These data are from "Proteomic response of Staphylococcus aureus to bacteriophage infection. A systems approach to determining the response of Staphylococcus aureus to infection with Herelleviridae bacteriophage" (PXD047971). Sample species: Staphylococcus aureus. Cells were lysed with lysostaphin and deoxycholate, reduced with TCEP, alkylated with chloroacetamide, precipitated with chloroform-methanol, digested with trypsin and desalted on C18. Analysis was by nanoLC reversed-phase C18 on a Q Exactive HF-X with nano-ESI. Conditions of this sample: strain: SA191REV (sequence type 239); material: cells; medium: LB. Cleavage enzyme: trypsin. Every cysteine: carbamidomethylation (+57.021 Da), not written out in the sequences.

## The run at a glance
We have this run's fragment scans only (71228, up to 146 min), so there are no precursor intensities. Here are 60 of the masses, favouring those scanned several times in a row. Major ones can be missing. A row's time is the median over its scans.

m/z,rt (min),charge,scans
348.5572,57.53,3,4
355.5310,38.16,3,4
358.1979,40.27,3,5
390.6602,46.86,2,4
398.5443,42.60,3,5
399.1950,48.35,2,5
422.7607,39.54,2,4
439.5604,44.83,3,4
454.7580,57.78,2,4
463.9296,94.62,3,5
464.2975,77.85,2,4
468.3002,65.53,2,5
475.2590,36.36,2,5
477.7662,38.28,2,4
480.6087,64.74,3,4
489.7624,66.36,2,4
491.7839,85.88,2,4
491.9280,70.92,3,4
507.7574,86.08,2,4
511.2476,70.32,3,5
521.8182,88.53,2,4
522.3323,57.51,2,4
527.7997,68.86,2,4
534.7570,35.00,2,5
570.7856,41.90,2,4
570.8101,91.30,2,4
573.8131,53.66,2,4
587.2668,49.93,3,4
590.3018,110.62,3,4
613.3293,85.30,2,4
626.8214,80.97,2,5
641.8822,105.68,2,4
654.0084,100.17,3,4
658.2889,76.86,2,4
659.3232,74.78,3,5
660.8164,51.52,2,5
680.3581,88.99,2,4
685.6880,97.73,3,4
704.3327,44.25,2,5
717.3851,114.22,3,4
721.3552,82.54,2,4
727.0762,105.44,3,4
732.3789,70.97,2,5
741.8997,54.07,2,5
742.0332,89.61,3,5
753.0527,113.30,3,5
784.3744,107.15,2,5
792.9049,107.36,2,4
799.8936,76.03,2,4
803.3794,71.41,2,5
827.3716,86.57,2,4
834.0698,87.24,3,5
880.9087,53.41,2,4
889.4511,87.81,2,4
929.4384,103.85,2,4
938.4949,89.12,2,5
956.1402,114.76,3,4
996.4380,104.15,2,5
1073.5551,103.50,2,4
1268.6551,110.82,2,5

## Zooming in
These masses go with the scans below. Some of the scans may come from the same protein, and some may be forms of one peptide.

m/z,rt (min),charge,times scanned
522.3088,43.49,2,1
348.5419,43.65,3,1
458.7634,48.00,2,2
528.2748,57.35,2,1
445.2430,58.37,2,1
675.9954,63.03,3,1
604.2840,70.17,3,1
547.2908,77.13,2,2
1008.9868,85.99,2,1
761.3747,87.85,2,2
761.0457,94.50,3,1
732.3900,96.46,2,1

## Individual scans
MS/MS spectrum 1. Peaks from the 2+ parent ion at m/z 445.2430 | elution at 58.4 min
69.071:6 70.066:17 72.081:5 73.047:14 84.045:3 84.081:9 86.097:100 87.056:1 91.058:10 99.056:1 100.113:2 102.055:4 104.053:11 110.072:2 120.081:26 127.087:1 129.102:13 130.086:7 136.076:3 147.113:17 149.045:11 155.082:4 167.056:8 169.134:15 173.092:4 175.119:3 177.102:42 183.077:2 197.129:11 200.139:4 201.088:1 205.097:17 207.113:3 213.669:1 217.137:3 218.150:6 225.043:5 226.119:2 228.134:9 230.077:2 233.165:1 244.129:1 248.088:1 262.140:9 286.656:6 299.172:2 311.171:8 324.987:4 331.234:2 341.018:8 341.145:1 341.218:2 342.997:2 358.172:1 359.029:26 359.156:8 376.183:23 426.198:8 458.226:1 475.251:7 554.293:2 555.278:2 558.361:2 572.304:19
Peaks accounted for:
| m/z | ion |
|---|---|
| 147.113 | y1 +K |
| 262.140 | y2 +D |
| 376.183 | y3 +N |
| 475.251 | y4 +V |
| 572.304 | y5 +P |
| 286.656 | y5(2+) |
| 205.097 | b2 +GF |
| 129.102 | y1-18 |
| 130.086 | y1-17 |
| 244.129 | y2-18 |
| 358.172 | y3-18 |
| 359.156 | y3-17 |
| 458.226 | y4-17 |
| 554.293 | y5-18 |
| 555.278 | y5-17 |
| 177.102 | a2 |
| 169.134 | int PV-28 |
| 197.129 | int PV |
| 230.077 | int ND |
| 311.171 | int PVN |
| 426.198 | int PVND |
| 70.066 | immonium P |
| 72.081 | immonium V |
| 84.081 | immonium K-17 |
| 86.097 | immonium L/I |
| 87.056 | immonium N |
| 120.081 | immonium F |
Top candidate: GFIPVNDK (near certain, 99%)
Source protein: Coenzyme A disulfide reductase (cdr, Q99VC0)

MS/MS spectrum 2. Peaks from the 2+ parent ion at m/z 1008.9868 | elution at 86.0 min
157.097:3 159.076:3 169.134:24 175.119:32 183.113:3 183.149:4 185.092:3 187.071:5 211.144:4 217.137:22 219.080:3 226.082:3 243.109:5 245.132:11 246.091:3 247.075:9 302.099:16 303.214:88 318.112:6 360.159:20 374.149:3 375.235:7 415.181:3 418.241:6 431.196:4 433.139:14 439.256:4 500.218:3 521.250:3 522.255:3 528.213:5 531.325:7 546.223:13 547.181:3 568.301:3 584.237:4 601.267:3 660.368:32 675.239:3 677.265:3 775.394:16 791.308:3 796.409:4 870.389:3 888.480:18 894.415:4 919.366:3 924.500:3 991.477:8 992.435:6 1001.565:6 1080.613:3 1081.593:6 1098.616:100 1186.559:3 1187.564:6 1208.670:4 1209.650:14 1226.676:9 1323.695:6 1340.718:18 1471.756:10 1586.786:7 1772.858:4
Peaks accounted for:
| m/z | ion |
|---|---|
| 175.119 | y1 +R |
| 303.214 | y2 +K |
| 418.241 | y3 +D |
| 531.325 | y4 +L |
| 660.368 | y5 +E |
| 775.394 | y6 +D |
| 888.480 | y7 +L |
| 1001.565 | y8 +I |
| 1098.616 | y9 +P |
| 1226.676 | y10 +Q |
| 1340.718 | y11 +N |
| 1471.756 | y12 +M |
| 1586.786 | y13 +D |
| 1772.858 | y15 +DA |
| 245.132 | b2 +LM |
| 360.159 | b3 +D |
| 431.196 | b4 +A |
| 546.223 | b5 +D |
| 677.265 | b6 +M |
| 791.308 | b7 +N |
| 919.366 | b8 +Q |
| 1080.613 | y9-18 |
| 1081.593 | y9-17 |
| 1208.670 | y10-18 |
| 1209.650 | y10-17 |
| 1323.695 | y11-17 |
| 528.213 | b5-18 |
| 217.137 | a2 |
| 159.076 | int DA-28 |
| 183.149 | int PI-28 |
| 187.071 | int DA |
| 211.144 | int PI |
| 219.080 | int MD-28 |
| 243.109 | int NQ |
| 246.091 | int MN |
| 247.075 | int MD |
| 302.099 | int DAD |
| 318.112 | int MDA |
| 374.149 | int MNQ |
| 433.139 | int MDAD |
| 439.256 | int PILD |
| 568.301 | int PILDE |
Top candidate: LMDADMNQPILDELDKR (near certain, 99%)
Source protein: Coenzyme A disulfide reductase (cdr, Q99VC0)

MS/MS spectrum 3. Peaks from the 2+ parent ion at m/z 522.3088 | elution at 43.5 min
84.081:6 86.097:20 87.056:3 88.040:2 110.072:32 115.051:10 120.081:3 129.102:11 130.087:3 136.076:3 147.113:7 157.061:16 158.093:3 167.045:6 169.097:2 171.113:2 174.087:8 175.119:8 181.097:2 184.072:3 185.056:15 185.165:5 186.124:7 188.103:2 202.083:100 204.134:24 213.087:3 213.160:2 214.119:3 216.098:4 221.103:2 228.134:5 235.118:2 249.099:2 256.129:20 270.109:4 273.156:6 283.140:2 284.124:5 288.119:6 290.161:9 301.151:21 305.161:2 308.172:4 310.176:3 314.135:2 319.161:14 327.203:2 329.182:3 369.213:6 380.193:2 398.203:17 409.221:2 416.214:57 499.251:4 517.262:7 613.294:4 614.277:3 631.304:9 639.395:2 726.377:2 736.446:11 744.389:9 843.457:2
Peaks accounted for:
| m/z | ion |
|---|---|
| 175.119 | y1 +R |
| 639.395 | y5 |
| 736.446 | y6 +P |
| 171.113 | b2 +GL |
| 308.172 | b3 +H |
| 158.093 | y1-17 |
| 290.161 | b3-18 |
| 86.097 | immonium L/I |
| 110.072 | immonium H |
Top candidate: GLHPTLIHR (near certain, 98%)
Source protein: Coenzyme A disulfide reductase (cdr, Q99VC0)

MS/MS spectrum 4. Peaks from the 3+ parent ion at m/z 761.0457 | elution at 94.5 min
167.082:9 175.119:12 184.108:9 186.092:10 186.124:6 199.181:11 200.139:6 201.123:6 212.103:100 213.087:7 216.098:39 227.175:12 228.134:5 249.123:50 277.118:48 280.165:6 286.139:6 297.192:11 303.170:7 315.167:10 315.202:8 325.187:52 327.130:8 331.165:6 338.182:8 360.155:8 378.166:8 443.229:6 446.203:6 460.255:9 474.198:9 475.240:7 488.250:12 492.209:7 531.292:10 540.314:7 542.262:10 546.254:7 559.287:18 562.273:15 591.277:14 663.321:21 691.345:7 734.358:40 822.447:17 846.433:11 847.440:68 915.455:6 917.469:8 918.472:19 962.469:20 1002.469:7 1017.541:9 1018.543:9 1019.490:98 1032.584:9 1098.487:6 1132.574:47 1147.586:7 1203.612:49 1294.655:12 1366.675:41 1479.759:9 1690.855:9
Peaks accounted for:
| m/z | ion |
|---|---|
| 175.119 | y1 +R |
| 338.182 | y2 +Y |
| 475.240 | y3 +H |
| 562.273 | y4 +S |
| 663.321 | y5 +T |
| 734.358 | y6 +A |
| 847.440 | y7 +I |
| 962.469 | y8 +D |
| 1019.490 | y9 +G |
| 1132.574 | y10 +I |
| 1203.612 | y11 +A |
| 1366.675 | y12 +Y |
| 1479.759 | y13 +I |
| 1690.855 | y15 +PN |
| 277.118 | b2 +FE |
| 378.166 | b3 +T |
| 492.209 | b4 +N |
| 591.277 | b5 +V |
| 915.455 | b8 +PNI |
| 1002.469 | y9-17 |
| 360.155 | b3-18 |
| 474.198 | b4-18 |
| 249.123 | a2 |
| 184.108 | int PN-28 |
| 200.139 | int NI-28 |
| 212.103 | int PN |
| 216.098 | int TN |
| 228.134 | int NI |
| 286.139 | int IGD |
| 315.167 | int TNV |
| 325.187 | int PNI |
| 488.250 | int PNIY |
| 559.287 | int PNIYA |
Top candidate: FETNVPNIYAIGDIATSHYR (near certain, 99%)
Source protein: Coenzyme A disulfide reductase (cdr, Q99VC0)

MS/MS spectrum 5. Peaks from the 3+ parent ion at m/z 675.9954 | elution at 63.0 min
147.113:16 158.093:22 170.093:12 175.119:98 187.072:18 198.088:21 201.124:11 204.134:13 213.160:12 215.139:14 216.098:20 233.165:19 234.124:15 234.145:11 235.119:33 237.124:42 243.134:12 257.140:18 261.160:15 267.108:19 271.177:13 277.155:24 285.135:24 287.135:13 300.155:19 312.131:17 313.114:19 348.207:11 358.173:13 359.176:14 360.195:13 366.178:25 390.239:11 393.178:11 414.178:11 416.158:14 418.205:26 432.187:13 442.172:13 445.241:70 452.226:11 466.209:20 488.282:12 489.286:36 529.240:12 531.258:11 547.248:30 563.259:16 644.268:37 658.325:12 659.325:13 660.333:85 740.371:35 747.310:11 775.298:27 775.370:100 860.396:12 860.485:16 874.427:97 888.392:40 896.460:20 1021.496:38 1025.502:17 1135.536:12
Peaks accounted for:
| m/z | ion |
|---|---|
| 147.113 | y1 +K |
| 234.145 | y2 +S |
| 445.241 | y4 +PN |
| 740.371 | y7 +GTH |
| 896.460 | y9 +GV |
| 1025.502 | y10 +E |
| 366.178 | b3 +VEH |
| 529.240 | b4 +Y |
| 644.268 | b5 +D |
| 888.392 | b7 +MI |
| 201.124 | a2 |
| 860.396 | a7 |
| 300.155 | int IEG |
| 416.158 | int HYD |
Top candidate: VEHYDMIIEGVGTHPNSK (near certain, 99%)
Source protein: Coenzyme A disulfide reductase (cdr, Q99VC0)
Apparently also in the isolation window: GGTNFVDIENER, charge 2, m/z 675.82; its peaks: y1 175.119, b3 216.098, y3 418.205, y4 547.248, y5 660.333, y7 874.427, y8 1021.496, y9 1135.536

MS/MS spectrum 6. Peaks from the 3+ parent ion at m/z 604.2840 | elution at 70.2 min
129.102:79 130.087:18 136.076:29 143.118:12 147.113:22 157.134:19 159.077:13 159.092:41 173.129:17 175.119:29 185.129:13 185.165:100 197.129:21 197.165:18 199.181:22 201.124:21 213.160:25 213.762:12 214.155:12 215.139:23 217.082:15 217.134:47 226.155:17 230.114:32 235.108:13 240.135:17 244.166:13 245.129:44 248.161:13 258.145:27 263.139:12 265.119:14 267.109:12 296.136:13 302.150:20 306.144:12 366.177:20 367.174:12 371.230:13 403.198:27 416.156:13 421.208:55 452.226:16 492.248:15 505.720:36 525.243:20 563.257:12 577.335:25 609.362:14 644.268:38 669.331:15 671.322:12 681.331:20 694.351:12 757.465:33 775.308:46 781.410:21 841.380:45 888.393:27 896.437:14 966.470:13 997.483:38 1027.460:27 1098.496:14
Against scan 5, the neutral mass is about 215.13 Da lighter. Recurring here: scan 5's b3, b5 and b7. Shifted by that mass: that scan's y4 to 230.114 (y2 here), y7 to 525.243 (y5 here), y9 to 681.331 (y7 here).
Peaks accounted for:
| m/z | ion |
|---|---|
| 230.114 | y2 +PN |
| 367.174 | y3 +H |
| 525.243 | y5 +GT |
| 681.331 | y7 +GV |
| 366.177 | b3 +VEH |
| 644.268 | b5 +YD |
| 775.308 | b6 +M |
| 888.393 | b7 +I |
| 201.124 | a2 |
| 136.076 | immonium Y |
Top candidate: VEHYDMIIEGVGTHPN (near certain, 99%)
Source protein: Coenzyme A disulfide reductase (cdr, Q99VC0)

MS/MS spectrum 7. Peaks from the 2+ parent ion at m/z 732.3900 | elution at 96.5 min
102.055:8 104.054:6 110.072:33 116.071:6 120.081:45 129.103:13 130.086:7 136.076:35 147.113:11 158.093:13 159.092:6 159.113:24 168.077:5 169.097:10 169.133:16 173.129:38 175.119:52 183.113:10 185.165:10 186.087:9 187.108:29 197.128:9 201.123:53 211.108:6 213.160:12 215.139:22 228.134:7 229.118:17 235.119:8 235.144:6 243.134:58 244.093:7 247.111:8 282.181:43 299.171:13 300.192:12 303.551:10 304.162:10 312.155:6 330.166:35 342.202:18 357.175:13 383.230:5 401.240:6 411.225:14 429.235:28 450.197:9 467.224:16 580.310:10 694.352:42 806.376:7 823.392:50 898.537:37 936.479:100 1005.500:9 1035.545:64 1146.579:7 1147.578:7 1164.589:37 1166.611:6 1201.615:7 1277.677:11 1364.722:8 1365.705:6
Peaks accounted for:
| m/z | ion |
|---|---|
| 175.119 | y1 +R |
| 304.162 | y2 +E |
| 467.224 | y3 +Y |
| 580.310 | y4 +L |
| 694.352 | y5 +N |
| 823.392 | y6 +E |
| 936.479 | y7 +L |
| 1035.545 | y8 +V |
| 1164.589 | y9 +E |
| 1277.677 | y10 +L |
| 187.108 | b2 +VS |
| 300.192 | b3 +L |
| 429.235 | b4 +E |
| 158.093 | y1-17 |
| 450.197 | y3-17 |
| 806.376 | y6-17 |
| 1146.579 | y9-18 |
| 169.097 | b2-18 |
| 282.181 | b3-18 |
| 411.225 | b4-18 |
| 159.113 | a2 |
| 401.240 | a4 |
| 173.129 | int SL-28 |
| 183.113 | int SL-18 |
| 185.165 | int VL-28 |
| 201.123 | int SL |
| 211.108 | int EV-18 |
| 213.160 | int VL |
| 215.139 | int LE-28 |
| 228.134 | int NL |
| 229.118 | int EV |
| 243.134 | int LE |
| 244.093 | int EN |
| 312.155 | int SLE-18 |
| 330.166 | int SLE |
| 342.202 | int LEV |
| 357.175 | int LEN |
| 102.055 | immonium E |
| 136.076 | immonium Y |
| 1147.578 | y9-18 13C |
Top candidate: VSLEVLENLYER (near certain, 99%)
Source protein: Coenzyme A disulfide reductase (cdr, Q99VC0)

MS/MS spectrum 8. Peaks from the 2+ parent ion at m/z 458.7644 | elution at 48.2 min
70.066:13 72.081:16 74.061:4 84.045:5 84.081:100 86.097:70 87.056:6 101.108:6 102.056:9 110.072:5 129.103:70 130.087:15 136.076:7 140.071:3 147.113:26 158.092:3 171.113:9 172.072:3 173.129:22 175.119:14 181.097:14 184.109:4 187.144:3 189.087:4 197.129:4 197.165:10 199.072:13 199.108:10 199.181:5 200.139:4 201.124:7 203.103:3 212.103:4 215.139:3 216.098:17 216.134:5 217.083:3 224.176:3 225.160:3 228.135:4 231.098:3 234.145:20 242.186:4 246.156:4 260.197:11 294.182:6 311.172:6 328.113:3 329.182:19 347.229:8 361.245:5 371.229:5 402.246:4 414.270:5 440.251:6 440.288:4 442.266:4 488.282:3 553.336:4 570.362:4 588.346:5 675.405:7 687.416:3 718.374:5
Peaks accounted for:
| m/z | ion |
|---|---|
| 175.119 | y1 +R |
| 402.246 | y3 +LN |
| 588.346 | y5 +SV |
| 687.416 | y6 +V |
| 329.182 | b3 +QTV |
| 158.092 | y1-17 |
| 212.103 | b2-18 |
| 311.172 | b3-18 |
| 72.081 | immonium V |
| 74.061 | immonium T |
| 84.045 | immonium Q-17 |
| 86.097 | immonium L/I |
| 87.056 | immonium N |
Top candidate: QTVSVLNR (likely, 70%)
Source protein: a variant or close relative of Coenzyme A disulfide reductase (cdr, Q99VC0), if the peptide is right

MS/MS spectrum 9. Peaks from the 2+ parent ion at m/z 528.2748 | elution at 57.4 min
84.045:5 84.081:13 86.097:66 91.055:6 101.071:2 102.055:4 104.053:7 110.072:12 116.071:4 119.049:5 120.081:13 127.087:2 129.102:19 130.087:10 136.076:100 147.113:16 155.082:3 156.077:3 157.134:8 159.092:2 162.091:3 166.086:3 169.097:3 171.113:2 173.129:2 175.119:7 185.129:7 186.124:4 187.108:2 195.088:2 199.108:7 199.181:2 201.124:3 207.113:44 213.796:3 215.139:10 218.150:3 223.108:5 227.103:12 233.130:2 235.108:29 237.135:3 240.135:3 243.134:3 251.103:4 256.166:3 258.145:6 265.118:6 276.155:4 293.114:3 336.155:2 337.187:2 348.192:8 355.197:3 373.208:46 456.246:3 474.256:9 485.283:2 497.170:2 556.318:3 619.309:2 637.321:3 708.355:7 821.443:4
Peaks accounted for:
| m/z | ion |
|---|---|
| 147.113 | y1 +K |
| 276.155 | y2 +E |
| 373.208 | y3 +P |
| 474.256 | y4 +T |
| 637.321 | y5 +Y |
| 708.355 | y6 +A |
| 821.443 | y7 +L |
| 235.108 | b2 +YA |
| 348.192 | b3 +L |
| 129.102 | y1-18 |
| 130.087 | y1-17 |
| 258.145 | y2-18 |
| 355.197 | y3-18 |
| 456.246 | y4-18 |
| 619.309 | y5-18 |
| 207.113 | a2 |
| 157.134 | int AL-28 |
| 171.113 | int TP-28 |
| 185.129 | int AL |
| 199.108 | int TP |
| 227.103 | int PE |
| 256.166 | int ALA |
| 265.118 | int YT |
| 336.155 | int AYT |
| 84.045 | immonium E-18 |
| 84.081 | immonium K-17 |
| 86.097 | immonium L/I |
| 102.055 | immonium E |
| 136.076 | immonium Y |
Top candidate: YALAYTPEK (near certain, 99%)
Source protein: Coenzyme A disulfide reductase (cdr, Q99VC0)

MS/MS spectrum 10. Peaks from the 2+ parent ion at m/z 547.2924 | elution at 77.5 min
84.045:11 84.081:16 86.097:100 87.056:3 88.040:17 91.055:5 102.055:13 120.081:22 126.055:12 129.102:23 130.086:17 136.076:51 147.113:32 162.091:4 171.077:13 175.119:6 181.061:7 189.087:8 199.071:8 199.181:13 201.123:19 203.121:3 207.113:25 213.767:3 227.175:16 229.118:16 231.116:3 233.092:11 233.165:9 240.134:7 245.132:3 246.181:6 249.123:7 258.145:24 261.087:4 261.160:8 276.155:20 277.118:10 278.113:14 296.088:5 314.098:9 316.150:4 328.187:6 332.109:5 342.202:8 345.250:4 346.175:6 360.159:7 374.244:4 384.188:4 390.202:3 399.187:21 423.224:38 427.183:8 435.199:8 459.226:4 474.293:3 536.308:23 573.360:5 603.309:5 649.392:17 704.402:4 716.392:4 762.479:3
Peaks accounted for:
| m/z | ion |
|---|---|
| 147.113 | y1 +K |
| 276.155 | y2 +E |
| 423.224 | y3 +F |
| 536.308 | y4 +I |
| 649.392 | y5 +I |
| 762.479 | y6 +I |
| 332.109 | b3 +ESD |
| 129.102 | y1-18 |
| 130.086 | y1-17 |
| 258.145 | y2-18 |
| 199.071 | b2-18 |
| 314.098 | b3-18 |
| 427.183 | b4-18 |
| 102.055 | a1 |
| 189.087 | a2 |
| 199.181 | int II-28 |
| 201.123 | int DI-28 |
| 227.175 | int II |
| 229.118 | int DI |
| 233.165 | int IF-28 |
| 249.123 | int FE-28 |
| 261.160 | int IF |
| 277.118 | int FE |
| 316.150 | int SDI |
| 342.202 | int DII |
| 374.244 | int IIF |
| 390.202 | int IFE |
| 84.045 | immonium E-18 |
| 84.081 | immonium K-17 |
| 86.097 | immonium L/I |
| 88.040 | immonium D |
| 120.081 | immonium F |
Top candidate: ESDIIIFEK (near certain, 99%)
Source protein: Coenzyme A disulfide reductase (cdr, Q99VC0)

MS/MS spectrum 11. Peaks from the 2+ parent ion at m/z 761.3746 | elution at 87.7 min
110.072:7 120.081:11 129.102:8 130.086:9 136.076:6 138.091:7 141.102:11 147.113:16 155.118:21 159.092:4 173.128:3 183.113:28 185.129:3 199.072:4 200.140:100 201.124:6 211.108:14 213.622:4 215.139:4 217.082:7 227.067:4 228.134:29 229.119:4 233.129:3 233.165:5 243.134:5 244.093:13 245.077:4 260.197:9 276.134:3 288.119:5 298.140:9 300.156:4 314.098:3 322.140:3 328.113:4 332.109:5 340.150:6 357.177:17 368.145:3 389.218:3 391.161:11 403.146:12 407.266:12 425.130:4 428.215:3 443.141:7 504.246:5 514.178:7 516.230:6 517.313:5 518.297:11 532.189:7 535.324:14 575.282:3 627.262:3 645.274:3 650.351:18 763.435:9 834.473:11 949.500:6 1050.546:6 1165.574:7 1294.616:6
Peaks accounted for:
| m/z | ion |
|---|---|
| 147.113 | y1 +K |
| 260.197 | y2 +I |
| 407.266 | y3 +F |
| 535.324 | y4 +Q |
| 650.351 | y5 +D |
| 763.435 | y6 +I |
| 834.473 | y7 +A |
| 949.500 | y8 +D |
| 1050.546 | y9 +T |
| 1165.574 | y10 +D |
| 1294.616 | y11 +E |
| 228.134 | b2 +NL |
| 357.177 | b3 +E |
| 129.102 | y1-18 |
| 130.086 | y1-17 |
| 517.313 | y4-18 |
| 518.297 | y4-17 |
| 211.108 | b2-17 |
| 340.150 | b3-17 |
| 200.140 | a2 |
| 185.129 | int AI |
| 199.072 | int DT-18 |
| 201.124 | int ID-28 |
| 215.139 | int LE-28 |
| 217.082 | int DT |
| 227.067 | int ED-18 |
| 229.119 | int ID |
| 243.134 | int LE |
| 244.093 | int DQ |
| 245.077 | int ED |
| 276.134 | int QF |
| 288.119 | int TDA |
| 300.156 | int DAI |
| 314.098 | int DTD-18 |
| 332.109 | int DTD |
| 389.218 | int QFI |
| 391.161 | int DQF |
| 403.146 | int DTDA |
| 428.215 | int AIDQ |
| 504.246 | int IDQF |
| 120.081 | immonium F |
Top candidate: NLEDTDAIDQFIK (near certain, 99%)
Source protein: Coenzyme A disulfide reductase (cdr, Q99VC0)

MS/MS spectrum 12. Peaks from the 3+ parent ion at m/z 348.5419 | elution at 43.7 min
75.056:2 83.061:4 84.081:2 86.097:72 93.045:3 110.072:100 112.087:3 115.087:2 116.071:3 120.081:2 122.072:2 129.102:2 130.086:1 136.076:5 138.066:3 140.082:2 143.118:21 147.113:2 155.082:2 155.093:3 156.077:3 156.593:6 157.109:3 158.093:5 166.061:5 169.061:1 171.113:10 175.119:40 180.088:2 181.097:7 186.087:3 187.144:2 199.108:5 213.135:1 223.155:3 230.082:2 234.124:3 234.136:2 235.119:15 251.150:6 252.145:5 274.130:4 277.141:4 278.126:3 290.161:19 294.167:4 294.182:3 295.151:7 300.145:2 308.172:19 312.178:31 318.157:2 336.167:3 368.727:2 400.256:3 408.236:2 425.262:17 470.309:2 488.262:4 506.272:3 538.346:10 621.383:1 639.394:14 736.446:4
The same neutral mass as scan 3, in a different charge state and at about the same time. The peaks in common include scan 3's b2, b3, y1, y5 and y6.
Peaks accounted for:
| m/z | ion |
|---|---|
| 175.119 | y1 +R |
| 312.178 | y2 +H |
| 156.593 | y2(2+) |
| 425.262 | y3 +I |
| 213.135 | y3(2+) |
| 538.346 | y4 +L |
| 639.394 | y5 +T |
| 736.446 | y6 +P |
| 368.727 | y6(2+) |
| 171.113 | b2 +GL |
| 308.172 | b3 +H |
| 506.272 | b5 +PT |
| 157.109 | y1-18 |
| 158.093 | y1-17 |
| 294.167 | y2-18 |
| 295.151 | y2-17 |
| 408.236 | y3-17 |
| 621.383 | y5-18 |
| 290.161 | b3-18 |
| 488.262 | b5-18 |
| 143.118 | a2 |
| 181.097 | int PT-18 |
| 199.108 | int PT |
| 223.155 | int LH-28 |
| 235.119 | int HP |
| 251.150 | int LH |
| 318.157 | int HPT-18 |
| 336.167 | int HPT |
| 86.097 | immonium L/I |
| 110.072 | immonium H |
| 112.087 | immonium R-17 |
Top candidate: GLHPTLIHR (near certain, 99%)
Source protein: Coenzyme A disulfide reductase (cdr, Q99VC0)

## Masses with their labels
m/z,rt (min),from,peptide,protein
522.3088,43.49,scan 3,GLHPTLIHR,cdr
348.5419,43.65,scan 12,GLHPTLIHR,cdr
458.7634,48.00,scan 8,QTVSVLNR (uncertain),"a variant or close relative of cdr, if the peptide is right"
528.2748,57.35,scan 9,YALAYTPEK,cdr
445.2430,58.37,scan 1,GFIPVNDK,cdr
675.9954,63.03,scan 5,VEHYDMIIEGVGTHPNSK,cdr
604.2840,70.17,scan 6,VEHYDMIIEGVGTHPN,cdr
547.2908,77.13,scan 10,ESDIIIFEK,cdr
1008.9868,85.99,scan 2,LMDADMNQPILDELDKR,cdr
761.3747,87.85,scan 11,NLEDTDAIDQFIK,cdr
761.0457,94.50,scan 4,FETNVPNIYAIGDIATSHYR,cdr
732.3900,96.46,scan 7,VSLEVLENLYER,cdr

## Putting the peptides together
- Scans 1, 2, 3, 4, 5, 6, 7, 9, 10, 11 and 12: 10 peptides of Coenzyme A disulfide reductase (cdr, Q99VC0). These scans cover residues 26-34, 58-66, 132-144, 159-179, 186-202, 227-244 and 257-284 of its 438 residues. Scan 8 may belong here too.